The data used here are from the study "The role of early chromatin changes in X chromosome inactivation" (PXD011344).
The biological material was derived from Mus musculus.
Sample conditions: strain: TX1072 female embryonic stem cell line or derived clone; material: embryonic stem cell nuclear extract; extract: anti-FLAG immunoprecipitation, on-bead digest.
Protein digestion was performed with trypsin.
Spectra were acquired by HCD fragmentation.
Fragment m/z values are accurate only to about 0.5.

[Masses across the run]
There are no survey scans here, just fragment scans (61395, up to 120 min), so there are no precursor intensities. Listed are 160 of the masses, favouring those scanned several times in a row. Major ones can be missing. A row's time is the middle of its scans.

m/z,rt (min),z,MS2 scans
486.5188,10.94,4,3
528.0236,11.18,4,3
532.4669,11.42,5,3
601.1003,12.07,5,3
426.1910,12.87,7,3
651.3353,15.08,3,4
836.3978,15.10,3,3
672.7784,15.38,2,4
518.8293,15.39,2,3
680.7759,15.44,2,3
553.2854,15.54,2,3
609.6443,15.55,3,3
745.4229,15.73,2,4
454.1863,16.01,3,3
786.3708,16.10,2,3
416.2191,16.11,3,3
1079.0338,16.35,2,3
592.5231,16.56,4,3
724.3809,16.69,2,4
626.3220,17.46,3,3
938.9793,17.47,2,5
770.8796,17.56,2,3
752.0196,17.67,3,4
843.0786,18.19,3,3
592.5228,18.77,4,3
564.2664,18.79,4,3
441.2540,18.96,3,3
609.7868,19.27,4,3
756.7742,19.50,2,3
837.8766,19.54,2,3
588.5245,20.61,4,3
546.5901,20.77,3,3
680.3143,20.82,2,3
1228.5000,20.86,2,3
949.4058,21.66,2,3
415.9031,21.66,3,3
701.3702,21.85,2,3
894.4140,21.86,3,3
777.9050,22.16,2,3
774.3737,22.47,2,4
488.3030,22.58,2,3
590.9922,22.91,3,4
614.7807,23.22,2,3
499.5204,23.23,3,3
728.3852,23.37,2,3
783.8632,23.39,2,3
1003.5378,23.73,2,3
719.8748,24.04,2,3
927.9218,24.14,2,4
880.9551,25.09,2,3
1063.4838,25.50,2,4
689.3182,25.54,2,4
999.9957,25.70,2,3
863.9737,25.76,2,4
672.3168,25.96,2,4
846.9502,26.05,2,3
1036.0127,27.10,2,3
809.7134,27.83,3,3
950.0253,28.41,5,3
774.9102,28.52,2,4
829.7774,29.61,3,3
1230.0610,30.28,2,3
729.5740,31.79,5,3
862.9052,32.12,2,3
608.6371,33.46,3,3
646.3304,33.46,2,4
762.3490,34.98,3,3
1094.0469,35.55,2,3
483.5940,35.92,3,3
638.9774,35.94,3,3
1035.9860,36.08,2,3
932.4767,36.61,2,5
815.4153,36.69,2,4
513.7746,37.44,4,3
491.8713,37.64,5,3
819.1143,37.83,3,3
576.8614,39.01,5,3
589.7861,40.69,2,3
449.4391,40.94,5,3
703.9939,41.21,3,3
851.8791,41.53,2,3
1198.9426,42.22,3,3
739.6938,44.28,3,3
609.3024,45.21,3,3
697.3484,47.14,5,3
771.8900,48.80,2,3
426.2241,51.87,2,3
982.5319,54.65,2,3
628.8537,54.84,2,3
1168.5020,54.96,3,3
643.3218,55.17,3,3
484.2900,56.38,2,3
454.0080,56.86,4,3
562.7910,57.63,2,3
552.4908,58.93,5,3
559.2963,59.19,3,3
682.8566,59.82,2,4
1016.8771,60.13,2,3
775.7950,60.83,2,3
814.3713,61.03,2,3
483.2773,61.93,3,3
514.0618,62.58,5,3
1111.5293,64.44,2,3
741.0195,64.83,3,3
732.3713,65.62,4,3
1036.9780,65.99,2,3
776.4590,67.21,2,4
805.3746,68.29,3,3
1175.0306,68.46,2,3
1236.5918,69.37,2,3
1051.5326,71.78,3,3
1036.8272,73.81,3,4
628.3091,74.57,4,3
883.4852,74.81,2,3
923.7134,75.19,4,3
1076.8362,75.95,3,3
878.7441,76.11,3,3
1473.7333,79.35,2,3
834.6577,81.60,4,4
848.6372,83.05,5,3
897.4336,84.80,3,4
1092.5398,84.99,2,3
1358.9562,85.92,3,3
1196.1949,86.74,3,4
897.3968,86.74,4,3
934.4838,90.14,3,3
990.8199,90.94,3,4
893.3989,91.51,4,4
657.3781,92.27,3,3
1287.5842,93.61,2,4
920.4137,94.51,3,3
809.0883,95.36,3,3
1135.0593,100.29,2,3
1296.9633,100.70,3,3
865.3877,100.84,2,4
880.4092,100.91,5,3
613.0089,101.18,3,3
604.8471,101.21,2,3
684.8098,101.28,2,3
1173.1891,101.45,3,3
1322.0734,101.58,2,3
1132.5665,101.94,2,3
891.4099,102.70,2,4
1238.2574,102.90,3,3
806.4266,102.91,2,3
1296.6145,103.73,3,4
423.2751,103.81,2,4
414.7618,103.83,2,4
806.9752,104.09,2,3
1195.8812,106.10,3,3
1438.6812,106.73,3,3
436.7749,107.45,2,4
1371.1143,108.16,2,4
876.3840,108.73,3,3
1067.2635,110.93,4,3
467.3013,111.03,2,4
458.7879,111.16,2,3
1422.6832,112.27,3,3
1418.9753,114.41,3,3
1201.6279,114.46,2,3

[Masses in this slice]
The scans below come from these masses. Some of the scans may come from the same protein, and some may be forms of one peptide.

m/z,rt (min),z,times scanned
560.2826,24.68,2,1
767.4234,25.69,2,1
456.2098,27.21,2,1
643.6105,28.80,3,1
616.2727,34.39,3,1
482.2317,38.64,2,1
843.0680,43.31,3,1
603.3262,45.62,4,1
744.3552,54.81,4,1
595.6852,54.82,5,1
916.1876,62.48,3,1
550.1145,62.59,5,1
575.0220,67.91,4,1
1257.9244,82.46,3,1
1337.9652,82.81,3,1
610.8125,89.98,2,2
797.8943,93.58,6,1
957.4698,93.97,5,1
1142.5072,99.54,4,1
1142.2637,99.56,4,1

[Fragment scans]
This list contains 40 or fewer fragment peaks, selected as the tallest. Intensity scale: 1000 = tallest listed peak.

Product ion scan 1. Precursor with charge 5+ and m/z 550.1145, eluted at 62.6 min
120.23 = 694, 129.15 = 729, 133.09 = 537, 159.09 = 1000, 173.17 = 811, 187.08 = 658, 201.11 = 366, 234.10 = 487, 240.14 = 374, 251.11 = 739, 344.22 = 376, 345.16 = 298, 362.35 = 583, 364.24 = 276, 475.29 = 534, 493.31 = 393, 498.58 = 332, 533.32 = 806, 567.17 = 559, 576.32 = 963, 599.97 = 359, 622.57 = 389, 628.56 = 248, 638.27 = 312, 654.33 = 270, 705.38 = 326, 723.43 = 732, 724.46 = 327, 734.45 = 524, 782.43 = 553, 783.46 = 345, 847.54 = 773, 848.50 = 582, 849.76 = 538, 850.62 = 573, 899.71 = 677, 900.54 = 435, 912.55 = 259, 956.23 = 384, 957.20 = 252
Annotation: 234.10 -> y2 +SK, 475.29 -> y4 +IQ, 576.32 -> y5 +T, 723.43 -> y6 +F, 201.11 -> b2 +TV, 899.71 -> b16²⁺, 956.23 -> b17²⁺ +L, 173.17 -> a2, 362.35 -> y3 or y6²⁺, 849.76 -> y22³⁺ or b15²⁺, 120.23 -> immonium F, 724.46 -> y6 isotope
Candidate: TVEKPPKFTEKGNLEVLLFTIQSK
Conf.: 0.90

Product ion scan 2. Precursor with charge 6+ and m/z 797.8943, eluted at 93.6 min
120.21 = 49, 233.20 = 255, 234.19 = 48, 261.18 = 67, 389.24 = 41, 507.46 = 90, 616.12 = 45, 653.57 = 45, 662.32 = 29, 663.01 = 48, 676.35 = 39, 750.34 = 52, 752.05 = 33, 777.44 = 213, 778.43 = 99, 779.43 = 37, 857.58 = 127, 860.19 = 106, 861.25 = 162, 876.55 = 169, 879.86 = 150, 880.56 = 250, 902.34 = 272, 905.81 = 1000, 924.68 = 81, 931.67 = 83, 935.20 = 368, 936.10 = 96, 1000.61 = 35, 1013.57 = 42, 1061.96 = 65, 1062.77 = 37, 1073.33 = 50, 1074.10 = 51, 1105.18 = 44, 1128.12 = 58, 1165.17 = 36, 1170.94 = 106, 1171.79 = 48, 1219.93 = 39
Annotation: 676.35 -> y5, 777.44 -> y6 +T, 876.55 -> y7 +V, 1013.57 -> y8 +H, 507.46 -> y8²⁺, 653.57 -> y10²⁺ +YE, 860.19 -> y14²⁺, 924.68 -> y15²⁺ +E, 261.18 -> b2 +LF, 389.24 -> b3 +Q, 1000.61 -> b8, 233.20 -> a2, 120.21 -> immonium F, 778.43 -> y6 isotope
Candidate: LFQLNREVDDLEQWIAEREVVAGSHELGQDYEHVTMLQER
Conf.: 0.90

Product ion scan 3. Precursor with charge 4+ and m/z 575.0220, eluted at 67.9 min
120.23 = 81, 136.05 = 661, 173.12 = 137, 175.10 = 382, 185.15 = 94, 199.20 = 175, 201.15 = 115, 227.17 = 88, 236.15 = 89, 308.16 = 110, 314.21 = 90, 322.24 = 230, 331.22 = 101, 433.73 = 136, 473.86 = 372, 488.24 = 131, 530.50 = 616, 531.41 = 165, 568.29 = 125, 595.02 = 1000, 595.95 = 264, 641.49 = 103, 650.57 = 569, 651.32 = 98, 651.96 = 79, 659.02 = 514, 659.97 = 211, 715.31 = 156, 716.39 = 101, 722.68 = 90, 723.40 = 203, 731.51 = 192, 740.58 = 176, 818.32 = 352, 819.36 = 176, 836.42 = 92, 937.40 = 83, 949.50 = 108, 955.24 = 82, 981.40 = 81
Annotation: 175.10 -> y1 +R, 331.22 -> y2 +R, 473.86 -> y8²⁺, 530.50 -> y9²⁺ +L, 595.02 -> y10²⁺ +E, 659.02 -> y11²⁺ +Q, 740.58 -> y12²⁺ +Y, 308.16 -> b3 +VAH, 568.29 -> b5 +ME, 818.32 -> b7 +FC, 981.40 -> b8 +Y, 314.21 -> y2-NH3, 731.51 -> y12-H2O²⁺, 715.31 -> b6 or y6, 136.05 -> immonium Y, 819.36 -> b7 isotope
Candidate: VAHMEFCYQELCQLAAERR
Conf.: 0.99

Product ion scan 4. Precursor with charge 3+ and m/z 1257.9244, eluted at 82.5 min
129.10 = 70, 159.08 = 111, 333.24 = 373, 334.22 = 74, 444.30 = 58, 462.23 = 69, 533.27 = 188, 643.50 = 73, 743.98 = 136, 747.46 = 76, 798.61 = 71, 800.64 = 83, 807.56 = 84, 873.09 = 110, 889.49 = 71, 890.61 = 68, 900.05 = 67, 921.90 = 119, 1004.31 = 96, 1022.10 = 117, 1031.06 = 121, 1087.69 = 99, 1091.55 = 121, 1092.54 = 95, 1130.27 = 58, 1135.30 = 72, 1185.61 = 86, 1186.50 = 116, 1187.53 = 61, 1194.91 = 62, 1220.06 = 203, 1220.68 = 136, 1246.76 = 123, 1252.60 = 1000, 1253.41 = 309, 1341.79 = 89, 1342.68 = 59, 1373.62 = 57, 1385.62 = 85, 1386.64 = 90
Annotation: 333.24 -> y2 +WK, 462.23 -> y3 +E, 533.27 -> y4 +A, 747.46 -> y6 +TI, 889.49 -> y8 +AA, 1091.55 -> y10 +SD, 643.50 -> y12²⁺ +GH, 743.98 -> y14²⁺ +NS, 800.64 -> y15²⁺ +I, 921.90 -> y17²⁺ +EL, 1185.61 -> b11, 1385.62 -> b13 +TV, 807.56 -> b15²⁺ +NN, 873.09 -> b16²⁺ +M, 129.10 -> y1-H2O, 444.30 -> y3-H2O, 159.08 -> immonium W, 1092.54 -> y10 isotope, 1386.64 -> b13 isotope
Candidate: DTGNIGQERVDTVNNMADELINSGHSDAATIAEWK
Conf.: 0.90

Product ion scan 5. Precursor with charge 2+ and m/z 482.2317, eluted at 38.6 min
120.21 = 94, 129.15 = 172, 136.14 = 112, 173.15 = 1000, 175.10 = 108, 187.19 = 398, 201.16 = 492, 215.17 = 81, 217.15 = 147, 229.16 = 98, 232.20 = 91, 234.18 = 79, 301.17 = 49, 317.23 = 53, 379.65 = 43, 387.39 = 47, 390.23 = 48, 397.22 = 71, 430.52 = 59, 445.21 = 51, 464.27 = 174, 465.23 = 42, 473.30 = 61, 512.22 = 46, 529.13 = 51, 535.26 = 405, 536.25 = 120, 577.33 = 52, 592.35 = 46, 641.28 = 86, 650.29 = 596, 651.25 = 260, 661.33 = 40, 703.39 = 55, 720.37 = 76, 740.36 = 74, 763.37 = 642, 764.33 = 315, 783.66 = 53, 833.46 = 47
Annotation: 175.10 -> y1 +R, 232.20 -> y2 +G, 464.27 -> y4 +CE, 535.26 -> y5 +A, 650.29 -> y6 +D, 763.37 -> y7 +L, 201.16 -> b2 +SL, 215.17 -> y2-NH3, 173.15 -> a2, 473.30 -> p-H2O²⁺, 465.23 -> y4 isotope, 536.25 -> y5 isotope, 651.25 -> y6 isotope, 764.33 -> y7 isotope
Candidate: SLLDACEGR
Conf.: 0.99

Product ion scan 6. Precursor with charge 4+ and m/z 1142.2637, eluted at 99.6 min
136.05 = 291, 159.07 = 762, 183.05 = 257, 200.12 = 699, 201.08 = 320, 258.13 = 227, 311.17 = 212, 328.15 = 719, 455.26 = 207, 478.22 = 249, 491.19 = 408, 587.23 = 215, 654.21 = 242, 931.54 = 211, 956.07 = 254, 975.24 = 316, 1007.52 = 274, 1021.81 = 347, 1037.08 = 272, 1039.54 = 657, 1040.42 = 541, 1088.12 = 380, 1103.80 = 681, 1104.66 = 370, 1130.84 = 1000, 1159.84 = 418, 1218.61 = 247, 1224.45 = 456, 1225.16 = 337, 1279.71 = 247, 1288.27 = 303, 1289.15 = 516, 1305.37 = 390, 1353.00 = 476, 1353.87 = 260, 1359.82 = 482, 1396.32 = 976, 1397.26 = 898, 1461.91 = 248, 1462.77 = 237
Annotation: 478.22 -> y4, 956.07 -> y17²⁺, 1021.81 -> y18²⁺ +M, 1159.84 -> y20²⁺ +LY, 1224.45 -> y21²⁺ +E, 1288.27 -> y22²⁺ +Q, 1353.00 -> y23²⁺ +E, 1396.32 -> y24²⁺ +S, 931.54 -> y24³⁺, 1461.91 -> y25²⁺ +M, 1037.08 -> y26³⁺ +W, 200.12 -> b2 +AQ, 328.15 -> b3 +Q, 491.19 -> b4 +Y, 654.21 -> b5 +Y, 1218.61 -> y11-NH3, 183.05 -> b2-NH3, 311.17 -> b3-NH3, 136.05 -> immonium Y, 159.07 -> immonium W
Candidate: AQQYYFDAAEAEAWMSEQELYMMSEEKAKDEQSAVSMLK
Conf.: 0.90

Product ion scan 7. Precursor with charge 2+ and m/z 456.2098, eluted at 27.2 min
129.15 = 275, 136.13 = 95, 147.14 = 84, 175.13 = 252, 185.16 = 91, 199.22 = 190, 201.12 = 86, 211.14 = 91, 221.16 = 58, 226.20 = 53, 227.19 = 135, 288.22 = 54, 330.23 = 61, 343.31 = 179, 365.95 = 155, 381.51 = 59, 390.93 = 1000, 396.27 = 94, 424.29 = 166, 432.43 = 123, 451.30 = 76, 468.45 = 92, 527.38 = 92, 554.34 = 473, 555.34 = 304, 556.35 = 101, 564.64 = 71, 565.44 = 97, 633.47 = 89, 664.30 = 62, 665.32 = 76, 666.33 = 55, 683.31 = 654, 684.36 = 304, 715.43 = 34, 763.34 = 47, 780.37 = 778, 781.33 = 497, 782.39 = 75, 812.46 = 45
Annotation: 175.13 -> y1 +R, 288.22 -> y2 +I, 451.30 -> y3 +Y, 554.34 -> y4 +C, 683.31 -> y5 +E, 780.37 -> y6 +P, 390.93 -> y6²⁺, 665.32 -> y5-H2O, 763.34 -> y6-NH3, 211.14 -> b2-H2O, 201.12 -> a2, 330.23 -> a3, 136.13 -> immonium Y, 684.36 -> y5 isotope, 781.33 -> y6 isotope
Candidate: MPECYIR
Conf.: 0.99

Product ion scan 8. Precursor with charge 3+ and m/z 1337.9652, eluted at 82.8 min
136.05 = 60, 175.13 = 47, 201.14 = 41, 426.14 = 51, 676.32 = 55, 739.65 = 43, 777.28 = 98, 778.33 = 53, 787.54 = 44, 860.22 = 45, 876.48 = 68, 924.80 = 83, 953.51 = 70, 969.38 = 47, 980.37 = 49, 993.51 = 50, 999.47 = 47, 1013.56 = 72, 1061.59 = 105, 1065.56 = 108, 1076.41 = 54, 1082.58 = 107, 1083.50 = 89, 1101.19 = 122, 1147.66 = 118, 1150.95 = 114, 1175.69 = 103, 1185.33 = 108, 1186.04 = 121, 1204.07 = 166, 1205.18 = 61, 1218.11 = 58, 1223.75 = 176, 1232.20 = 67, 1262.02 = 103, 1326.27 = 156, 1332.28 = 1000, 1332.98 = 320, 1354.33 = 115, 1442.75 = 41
Compared with scan 2, the neutral mass is about 770.45 Da lighter. Shared peaks include scan 2's y5, y6, y7, y8 and y15²⁺.
Annotation: 175.13 -> y1 +R, 676.32 -> y5, 777.28 -> y6 +T, 876.48 -> y7 +V, 1013.56 -> y8 +H, 924.80 -> y15²⁺, 993.51 -> y16²⁺ +H, 1065.56 -> y18²⁺ +GS, 1101.19 -> y19²⁺ +A, 1442.75 -> y25²⁺, 1185.33 -> y30³⁺, 1262.02 -> y32³⁺ +DD, 1082.58 -> b19²⁺, 1204.07 -> b21²⁺ +EL, 1232.20 -> b22²⁺ +G, 1354.33 -> b24²⁺ +Q[Deamidated]D, 201.14 -> a2, 1332.28 -> p-H2O³⁺, 136.05 -> immonium Y, 778.33 -> y6 isotope
Candidate: EVDDLEQWIAEREVVAGSHELGQ[Deamidated]DYEHVTMLQER
Conf.: 0.65

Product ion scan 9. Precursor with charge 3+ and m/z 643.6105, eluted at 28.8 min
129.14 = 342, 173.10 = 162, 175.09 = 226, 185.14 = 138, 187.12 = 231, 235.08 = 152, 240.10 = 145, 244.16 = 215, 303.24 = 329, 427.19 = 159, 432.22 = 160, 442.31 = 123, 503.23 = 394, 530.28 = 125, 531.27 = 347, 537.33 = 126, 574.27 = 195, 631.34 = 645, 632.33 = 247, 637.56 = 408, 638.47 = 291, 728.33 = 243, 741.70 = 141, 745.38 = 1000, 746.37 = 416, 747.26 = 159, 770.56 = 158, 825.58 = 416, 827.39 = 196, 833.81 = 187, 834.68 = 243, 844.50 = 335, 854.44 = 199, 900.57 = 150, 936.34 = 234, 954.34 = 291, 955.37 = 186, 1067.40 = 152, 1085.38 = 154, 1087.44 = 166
Annotation: 175.09 -> y1 +R, 303.24 -> y2 +Q, 432.22 -> y3 +E, 503.23 -> y4 +A, 574.27 -> y5 +A, 631.34 -> y6 +G, 745.38 -> y7 +N, 844.50 -> y8 +V, 954.34 -> b9, 1085.38 -> b10 +M, 728.33 -> y7-NH3, 827.39 -> y8-NH3, 185.14 -> b2-H2O, 936.34 -> b9-H2O, 1067.40 -> b10-H2O, 637.56 -> p-H2O³⁺, 632.33 -> y6 isotope, 746.37 -> y7 isotope, 955.37 -> b9 isotope
Candidate: MAGTM[Oxidation]ETSEMVNGAAEQR
Conf.: 0.60
Also possible: M[Oxidation]AGTMETSEMVNGAAEQR (0.30); MAGTMETSEM[Oxidation]VNGAAEQR (0.05)
Too few site-determining ions to place the modification firmly.

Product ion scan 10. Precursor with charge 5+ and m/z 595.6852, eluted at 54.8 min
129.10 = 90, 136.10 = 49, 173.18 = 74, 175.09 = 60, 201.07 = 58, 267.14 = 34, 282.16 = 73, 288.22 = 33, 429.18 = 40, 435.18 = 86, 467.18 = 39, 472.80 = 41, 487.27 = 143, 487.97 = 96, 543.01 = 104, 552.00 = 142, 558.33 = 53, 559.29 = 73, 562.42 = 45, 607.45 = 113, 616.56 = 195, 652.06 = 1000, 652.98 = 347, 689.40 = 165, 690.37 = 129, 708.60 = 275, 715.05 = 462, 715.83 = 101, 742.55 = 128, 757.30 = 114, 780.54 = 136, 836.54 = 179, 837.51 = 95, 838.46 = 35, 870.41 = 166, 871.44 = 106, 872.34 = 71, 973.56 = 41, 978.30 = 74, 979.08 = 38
Annotation: 175.09 -> y1 +R, 288.22 -> y2 +I, 689.40 -> y6, 836.54 -> y7 +F, 973.56 -> y8 +H, 487.27 -> y8²⁺, 552.00 -> y9²⁺ +E, 652.06 -> y11²⁺ +AE, 708.60 -> y12²⁺ +I, 282.16 -> b3 +SGH, 429.18 -> b4 +F, 558.33 -> b5 +E, 757.30 -> b7 +QA, 870.41 -> b8 +I, 715.05 -> b13²⁺, 780.54 -> b14²⁺ +M, 616.56 -> y10²⁺ or y16³⁺, 837.51 -> y7 isotope, 871.44 -> b8 isotope
Candidate: SGHFEQAIKEGEDMIAEEHFGSEKIR
Conf.: 0.99

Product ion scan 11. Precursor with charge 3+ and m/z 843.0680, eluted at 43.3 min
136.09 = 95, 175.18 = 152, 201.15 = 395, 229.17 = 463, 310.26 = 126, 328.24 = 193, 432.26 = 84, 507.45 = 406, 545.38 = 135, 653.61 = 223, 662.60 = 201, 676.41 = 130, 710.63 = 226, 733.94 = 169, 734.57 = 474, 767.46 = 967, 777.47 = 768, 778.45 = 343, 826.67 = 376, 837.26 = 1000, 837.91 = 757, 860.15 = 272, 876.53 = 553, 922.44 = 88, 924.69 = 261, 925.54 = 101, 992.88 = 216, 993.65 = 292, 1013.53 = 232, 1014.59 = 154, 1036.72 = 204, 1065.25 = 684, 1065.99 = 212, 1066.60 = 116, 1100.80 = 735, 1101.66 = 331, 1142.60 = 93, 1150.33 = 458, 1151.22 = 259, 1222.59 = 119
Relative to scan 2, this peptide measures about 2255.14 Da lighter. The peaks in common include scan 2's y5, y6, y7, y8, y8²⁺, y10²⁺, y14²⁺ and y15²⁺.
Annotation: 175.18 -> y1 +R, 432.26 -> y3 +QE, 545.38 -> y4 +L, 676.41 -> y5 +M, 777.47 -> y6 +T, 876.53 -> y7 +V, 1013.53 -> y8 +H, 507.45 -> y8²⁺, 1142.60 -> y9 +E, 653.61 -> y10²⁺ +Y, 860.15 -> y14²⁺, 924.69 -> y15²⁺ +E, 992.88 -> y16²⁺ +H, 662.60 -> y16³⁺, 1036.72 -> y17²⁺ +S, 1065.25 -> y18²⁺ +G, 1100.80 -> y19²⁺ +A, 1150.33 -> y20²⁺ +V, 767.46 -> y20³⁺, 229.17 -> b2 +EV, 328.24 -> b3 +V, 922.44 -> b9, 1222.59 -> b12 +GQD, 826.67 -> b15²⁺ +YEH, 310.26 -> b3-H2O, 201.15 -> a2, 710.63 -> y18³⁺ or y11²⁺, 837.26 -> p-H2O³⁺, 136.09 -> immonium Y, 778.45 -> y6 isotope, 1014.59 -> y8 isotope
Candidate: EVVAGSHELGQDYEHVTMLQER
Conf.: 0.99

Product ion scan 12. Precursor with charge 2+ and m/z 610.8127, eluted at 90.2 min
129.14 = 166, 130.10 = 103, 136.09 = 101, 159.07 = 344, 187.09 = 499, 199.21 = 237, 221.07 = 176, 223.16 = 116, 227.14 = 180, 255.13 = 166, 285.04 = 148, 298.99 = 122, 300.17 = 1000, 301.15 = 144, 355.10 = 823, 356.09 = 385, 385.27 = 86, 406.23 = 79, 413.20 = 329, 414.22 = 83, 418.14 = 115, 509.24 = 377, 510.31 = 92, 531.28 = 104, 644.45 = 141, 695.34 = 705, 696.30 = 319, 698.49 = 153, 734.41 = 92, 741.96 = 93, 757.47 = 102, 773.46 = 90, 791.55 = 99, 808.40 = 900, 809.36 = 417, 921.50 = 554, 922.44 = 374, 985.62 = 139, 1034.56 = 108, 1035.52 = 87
Annotation: 406.23 -> y3 +QMK, 509.24 -> y4 +C, 695.34 -> y5 +W, 808.40 -> y6 +L, 921.50 -> y7 +L, 1034.56 -> y8 +L, 187.09 -> b2 +DA, 300.17 -> b3 +L, 413.20 -> b4 +L, 129.14 -> y1-H2O, 385.27 -> a4, 414.22 -> b4 isotope, 510.31 -> y4 isotope, 696.30 -> y5 isotope, 809.36 -> y6 isotope, 922.44 -> y7 isotope, 1035.52 -> y8 isotope
Candidate: DALLLWCQMK
Conf.: 0.99

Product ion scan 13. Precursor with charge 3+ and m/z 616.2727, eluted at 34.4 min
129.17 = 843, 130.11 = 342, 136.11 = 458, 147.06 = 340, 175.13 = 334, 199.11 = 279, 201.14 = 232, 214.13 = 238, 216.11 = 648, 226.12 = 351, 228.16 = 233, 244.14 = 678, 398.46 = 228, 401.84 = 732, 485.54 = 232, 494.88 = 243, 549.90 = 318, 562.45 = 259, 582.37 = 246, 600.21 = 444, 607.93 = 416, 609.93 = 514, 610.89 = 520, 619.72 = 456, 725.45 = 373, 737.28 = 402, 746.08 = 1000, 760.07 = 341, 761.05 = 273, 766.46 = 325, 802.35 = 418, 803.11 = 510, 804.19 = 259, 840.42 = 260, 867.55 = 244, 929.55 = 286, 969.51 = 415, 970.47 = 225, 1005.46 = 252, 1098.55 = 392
Annotation: 175.13 -> y1 +R, 562.45 -> y4 +QKM, 725.45 -> y5 +Y, 840.42 -> y6 +D, 969.51 -> y7 +E, 485.54 -> y7²⁺, 1098.55 -> y8 +E, 549.90 -> y8²⁺, 746.08 -> y11²⁺ +DNY, 802.35 -> y12²⁺ +I, 244.14 -> b2 +NE, 226.12 -> b2-H2O, 216.11 -> a2, 136.11 -> immonium Y, 970.47 -> y7 isotope
Candidate: NEIDNYEEDYQKMR
Conf.: 0.90

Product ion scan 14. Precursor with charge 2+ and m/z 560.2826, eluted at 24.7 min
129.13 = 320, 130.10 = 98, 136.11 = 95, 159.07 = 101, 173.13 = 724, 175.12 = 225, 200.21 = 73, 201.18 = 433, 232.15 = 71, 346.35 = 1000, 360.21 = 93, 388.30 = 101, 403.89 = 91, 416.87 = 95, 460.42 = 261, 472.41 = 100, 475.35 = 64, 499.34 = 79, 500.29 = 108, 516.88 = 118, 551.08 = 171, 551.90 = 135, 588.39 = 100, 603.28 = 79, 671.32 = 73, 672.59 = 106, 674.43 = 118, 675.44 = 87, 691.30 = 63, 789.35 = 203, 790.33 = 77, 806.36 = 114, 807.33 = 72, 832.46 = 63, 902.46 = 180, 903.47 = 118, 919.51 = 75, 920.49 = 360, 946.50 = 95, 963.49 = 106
Compared with scan 5, the neutral mass is about 156.10 Da heavier. Shared peaks include scan 5's b2 and y1. Moved by the same mass: scan 5's y2 to 388.30 (y3 here), y5 to 691.30 (y6 here), y6 to 806.36 (y7 here), y7 to 919.51 (y8 here).
Annotation: 175.12 -> y1 +R, 388.30 -> y3 +GR, 691.30 -> y6 +ACE, 346.35 -> y6²⁺, 806.36 -> y7 +D, 403.89 -> y7²⁺, 919.51 -> y8 +L, 460.42 -> y8²⁺, 516.88 -> y9²⁺ +L, 201.18 -> b2 +SL, 500.29 -> b5 +LDA, 789.35 -> b8 +CEG, 499.34 -> y4-H2O, 902.46 -> y8-NH3, 173.13 -> a2, 551.08 -> p-H2O²⁺, 790.33 -> b8 isotope, 807.33 -> y7 isotope, 903.47 -> y8-NH3 isotope
Candidate: SLLDACEGRR
Conf.: 0.99

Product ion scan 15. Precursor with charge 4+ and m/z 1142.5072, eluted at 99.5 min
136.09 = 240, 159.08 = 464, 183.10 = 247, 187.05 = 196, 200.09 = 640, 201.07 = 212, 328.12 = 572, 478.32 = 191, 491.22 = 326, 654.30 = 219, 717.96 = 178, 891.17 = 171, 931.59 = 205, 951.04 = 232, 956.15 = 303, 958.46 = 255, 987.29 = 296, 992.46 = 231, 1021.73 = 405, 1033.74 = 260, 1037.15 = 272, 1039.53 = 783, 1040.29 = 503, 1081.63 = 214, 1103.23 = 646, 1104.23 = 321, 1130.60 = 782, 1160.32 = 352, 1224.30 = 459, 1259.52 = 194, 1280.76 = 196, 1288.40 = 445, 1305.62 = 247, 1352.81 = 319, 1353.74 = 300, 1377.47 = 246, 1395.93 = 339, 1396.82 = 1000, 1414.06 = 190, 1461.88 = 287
Annotation: 478.32 -> y4, 992.46 -> y9, 717.96 -> y13²⁺, 956.15 -> y17²⁺, 1021.73 -> y18²⁺ +M, 1103.23 -> y19²⁺ +Y, 1224.30 -> y21²⁺ +EL, 1288.40 -> y22²⁺ +Q, 1352.81 -> y23²⁺ +E, 1395.93 -> y24²⁺ +S, 1461.88 -> y25²⁺ +M, 1037.15 -> y26³⁺ +W, 200.09 -> b2 +AQ, 328.12 -> b3 +Q, 491.22 -> b4 +Y, 654.30 -> b5 +Y, 987.29 -> b8 +FDA, 183.10 -> b2-NH3, 136.09 -> immonium Y, 159.08 -> immonium W
Candidate: AQQYYFDAAEAEAWMSEQELYMMSEEKAKDEQSAVSMLK via the M+1 peak
Conf.: 0.50
Also possible: AQQYYFDAAEAEAWMSEQ[Deamidated]ELYMMSEEKAKDEQSAVSMLK (0.15); AQQYYFDAAEAEAWMSEQELYMMSEEKAKDEQ[Deamidated]SAVSMLK (0.10)

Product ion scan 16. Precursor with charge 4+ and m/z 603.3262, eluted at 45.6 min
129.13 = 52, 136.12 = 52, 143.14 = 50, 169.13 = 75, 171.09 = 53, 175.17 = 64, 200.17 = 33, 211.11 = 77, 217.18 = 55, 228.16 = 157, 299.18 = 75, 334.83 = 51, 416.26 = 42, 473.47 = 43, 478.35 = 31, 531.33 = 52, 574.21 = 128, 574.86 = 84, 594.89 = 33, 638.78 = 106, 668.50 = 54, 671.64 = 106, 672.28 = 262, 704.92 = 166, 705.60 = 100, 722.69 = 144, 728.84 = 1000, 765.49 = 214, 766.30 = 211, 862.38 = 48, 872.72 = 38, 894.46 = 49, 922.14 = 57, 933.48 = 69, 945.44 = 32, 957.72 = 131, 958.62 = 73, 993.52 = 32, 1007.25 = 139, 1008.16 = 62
Annotation: 175.17 -> y1 +R, 531.33 -> y4 +DIK, 668.50 -> y5 +H, 945.44 -> y7 +NY, 473.47 -> y7²⁺, 922.14 -> y15²⁺, 957.72 -> y16²⁺ +A, 638.78 -> y16³⁺, 1007.25 -> y17²⁺ +V, 704.92 -> y18³⁺ +V, 728.84 -> y19³⁺ +A, 228.16 -> b2 +VQ, 299.18 -> b3 +A, 894.46 -> b9, 722.69 -> y19-H2O³⁺, 211.11 -> b2-NH3, 200.17 -> a2, 765.49 -> y20-H2O³⁺ or y20-NH3³⁺, 136.12 -> immonium Y
Candidate: VQAVVAVARELEAENYHDIKR
Conf.: 0.99

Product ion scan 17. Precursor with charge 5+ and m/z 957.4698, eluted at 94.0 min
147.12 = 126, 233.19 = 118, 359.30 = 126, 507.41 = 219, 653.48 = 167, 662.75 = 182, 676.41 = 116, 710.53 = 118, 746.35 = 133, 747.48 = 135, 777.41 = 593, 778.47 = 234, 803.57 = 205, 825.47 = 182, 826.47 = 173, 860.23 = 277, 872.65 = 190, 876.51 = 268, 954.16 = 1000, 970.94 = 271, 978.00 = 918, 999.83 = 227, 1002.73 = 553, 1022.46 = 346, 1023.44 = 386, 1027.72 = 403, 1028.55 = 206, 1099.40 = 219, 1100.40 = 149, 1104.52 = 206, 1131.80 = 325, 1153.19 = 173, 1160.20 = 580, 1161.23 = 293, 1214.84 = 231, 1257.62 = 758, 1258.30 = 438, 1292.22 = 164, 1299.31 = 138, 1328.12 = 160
Annotation: 676.41 -> y5, 777.41 -> y6 +T, 876.51 -> y7 +V, 507.41 -> y8²⁺ +H, 653.48 -> y10²⁺ +YE, 803.57 -> y13²⁺ +GQD, 860.23 -> y14²⁺ +L, 999.83 -> y26³⁺, 1104.52 -> y28³⁺ +QW, 1292.22 -> b21²⁺, 1328.12 -> b22²⁺ +A, 1022.46 -> b26³⁺, 1160.20 -> b30³⁺, 1257.62 -> b32³⁺ +YE, 233.19 -> a2, 778.47 -> y6 isotope
Candidate: LFQLNREVDDLEQWIAEREVVAGSHELGQDYEHVTMLQER via the M+1 peak
Conf.: 0.30

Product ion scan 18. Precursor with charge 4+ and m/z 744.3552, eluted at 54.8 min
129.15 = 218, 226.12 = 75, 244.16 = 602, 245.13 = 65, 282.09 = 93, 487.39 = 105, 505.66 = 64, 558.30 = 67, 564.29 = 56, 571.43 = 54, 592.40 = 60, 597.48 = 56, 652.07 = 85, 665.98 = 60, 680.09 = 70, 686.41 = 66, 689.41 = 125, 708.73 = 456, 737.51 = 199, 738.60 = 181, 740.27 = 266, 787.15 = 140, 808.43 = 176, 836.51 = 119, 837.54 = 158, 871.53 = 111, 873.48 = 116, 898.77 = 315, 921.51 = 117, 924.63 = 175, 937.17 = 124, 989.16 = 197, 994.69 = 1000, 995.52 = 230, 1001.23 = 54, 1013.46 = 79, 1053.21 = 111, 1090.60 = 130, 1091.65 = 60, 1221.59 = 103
The same neutral mass as scan 10, in a different charge state and at about the same time. The peaks in common include scan 10's b3, b5, y6, y7, y8²⁺, y11²⁺ and y12²⁺.
Annotation: 689.41 -> y6, 836.51 -> y7 +F, 487.39 -> y8²⁺ +H, 652.07 -> y11²⁺ +AEE, 708.73 -> y12²⁺ +I, 924.63 -> y16²⁺, 989.16 -> y17²⁺ +E, 1053.21 -> y18²⁺ +K, 898.77 -> y23³⁺, 282.09 -> b3 +SGH, 558.30 -> b5 +FE, 686.41 -> b6 +Q, 564.29 -> b10²⁺, 937.17 -> b17²⁺
Candidate: SGHFEQAIKEGEDMIAEEHFGSEKIR
Conf.: 0.99

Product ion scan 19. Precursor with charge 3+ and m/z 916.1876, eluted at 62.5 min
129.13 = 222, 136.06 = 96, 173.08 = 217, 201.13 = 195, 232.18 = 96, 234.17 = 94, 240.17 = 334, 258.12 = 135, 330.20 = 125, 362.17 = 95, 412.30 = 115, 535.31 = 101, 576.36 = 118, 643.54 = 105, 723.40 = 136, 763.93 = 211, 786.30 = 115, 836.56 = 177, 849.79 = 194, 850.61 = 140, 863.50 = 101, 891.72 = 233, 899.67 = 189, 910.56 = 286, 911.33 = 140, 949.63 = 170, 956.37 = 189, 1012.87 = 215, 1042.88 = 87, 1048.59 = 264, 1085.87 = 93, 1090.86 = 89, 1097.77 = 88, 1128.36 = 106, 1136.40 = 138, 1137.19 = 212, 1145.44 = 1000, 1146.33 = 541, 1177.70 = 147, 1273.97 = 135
The same neutral mass as scan 1, in a different charge state and at about the same time. The peaks in common include that scan's b2, b16²⁺, b17²⁺, y2, y5 and y6.
Annotation: 234.17 -> y2 +SK, 362.17 -> y3 +Q, 576.36 -> y5 +TI, 723.40 -> y6 +F, 836.56 -> y7 +L, 949.63 -> y8 +L, 1177.70 -> y10 +EV, 1145.44 -> y20²⁺, 763.93 -> y20³⁺, 1273.97 -> y22²⁺ +EK, 201.13 -> b2 +TV, 330.20 -> b3 +E, 643.54 -> b11²⁺, 899.67 -> b16²⁺, 956.37 -> b17²⁺ +L, 1012.87 -> b18²⁺ +L, 129.13 -> y1-H2O, 173.08 -> a2, 849.79 -> y22³⁺ or b15²⁺, 1048.59 -> y9 or y18²⁺, 1136.40 -> y20-H2O²⁺ or b20²⁺
Candidate: TVEKPPKFTEKGNLEVLLFTIQSK
Conf.: 0.99

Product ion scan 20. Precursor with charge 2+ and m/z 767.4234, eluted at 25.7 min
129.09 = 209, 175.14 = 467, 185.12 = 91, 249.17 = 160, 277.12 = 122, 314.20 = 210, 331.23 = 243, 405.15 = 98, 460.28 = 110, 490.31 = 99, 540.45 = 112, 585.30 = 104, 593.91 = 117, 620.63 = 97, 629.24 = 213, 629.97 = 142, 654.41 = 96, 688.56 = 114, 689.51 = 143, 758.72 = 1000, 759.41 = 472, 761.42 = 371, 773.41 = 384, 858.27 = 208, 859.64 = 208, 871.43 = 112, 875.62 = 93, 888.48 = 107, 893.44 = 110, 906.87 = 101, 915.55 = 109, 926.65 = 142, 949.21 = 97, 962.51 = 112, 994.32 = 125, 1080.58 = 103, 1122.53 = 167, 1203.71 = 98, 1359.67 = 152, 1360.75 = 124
Annotation: 175.14 -> y1 +R, 331.23 -> y2 +R, 460.28 -> y3 +E, 773.41 -> y6 +LAE, 888.48 -> y7 +D, 277.12 -> b2 +LY, 405.15 -> b4 +AG, 761.42 -> b7 +LKD, 1203.71 -> b11, 1359.67 -> b12 +R, 314.20 -> y2-NH3, 871.43 -> y7-NH3, 249.17 -> a2, 490.31 -> a5, 758.72 -> p-H2O²⁺, 759.41 -> p-NH3²⁺, 1360.75 -> b12 isotope
Candidate: LYAGLKDLAEERR
Conf.: 0.99

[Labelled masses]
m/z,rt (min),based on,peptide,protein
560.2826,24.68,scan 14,SLLDACEGRR,Sptbn1
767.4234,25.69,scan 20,LYAGLKDLAEERR,Sptbn1
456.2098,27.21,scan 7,MPECYIR,Lsm4
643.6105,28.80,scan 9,MAGTM[Oxidation]ETSEMVNGAAEQR (site uncertain),Sptbn1
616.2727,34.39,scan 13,NEIDNYEEDYQKMR,Sptbn1
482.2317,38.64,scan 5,SLLDACEGR,Sptbn1
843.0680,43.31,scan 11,EVVAGSHELGQDYEHVTMLQER,Sptbn1
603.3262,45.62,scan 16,VQAVVAVARELEAENYHDIKR,Sptbn1
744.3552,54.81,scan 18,SGHFEQAIKEGEDMIAEEHFGSEKIR,Sptbn1
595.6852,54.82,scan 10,SGHFEQAIKEGEDMIAEEHFGSEKIR,Sptbn1
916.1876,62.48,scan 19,TVEKPPKFTEKGNLEVLLFTIQSK,Sptbn1
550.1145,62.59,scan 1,TVEKPPKFTEKGNLEVLLFTIQSK,Sptbn1
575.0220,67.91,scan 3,VAHMEFCYQELCQLAAERR,Sptbn1
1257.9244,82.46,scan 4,DTGNIGQERVDTVNNMADELINSGHSDAATIAEWK,Sptbn1
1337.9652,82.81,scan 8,EVDDLEQWIAEREVVAGSHELGQ[Deamidated]DYEHVTMLQER (uncertain),"Sptbn1, if the peptide is right"
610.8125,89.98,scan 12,DALLLWCQMK,Sptbn1 (or a close relative)
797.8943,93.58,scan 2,LFQLNREVDDLEQWIAEREVVAGSHELGQDYEHVTMLQER,Sptbn1
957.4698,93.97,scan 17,LFQLNREVDDLEQWIAEREVVAGSHELGQDYEHVTMLQER via the M+1 peak (only a guess),"Sptbn1, if the peptide is right"
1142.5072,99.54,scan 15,AQQYYFDAAEAEAWMSEQELYMMSEEKAKDEQSAVSMLK via the M+1 peak (uncertain),"Sptbn1, if the peptide is right"
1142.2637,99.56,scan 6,AQQYYFDAAEAEAWMSEQELYMMSEEKAKDEQSAVSMLK,Sptbn1

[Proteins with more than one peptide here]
- Scans 1, 2, 3, 4, 5, 6, 9, 10, 11, 12, 13, 14, 16, 18, 19 and 20: 14 peptides of Spectrin beta chain, non-erythrocytic 1 (Sptbn1, Q62261). These scans cover residues 177-186, 349-372, 478-498, 613-631, 691-716, 1109-1122, 1594-1632, 1679-1691, 1700-1739, 1746-1780, 1895-1904 and 2140-2157 of its 2363 residues. 1 of the peptides could also come from a close relative. Scans 8, 15 and 17 may belong here too.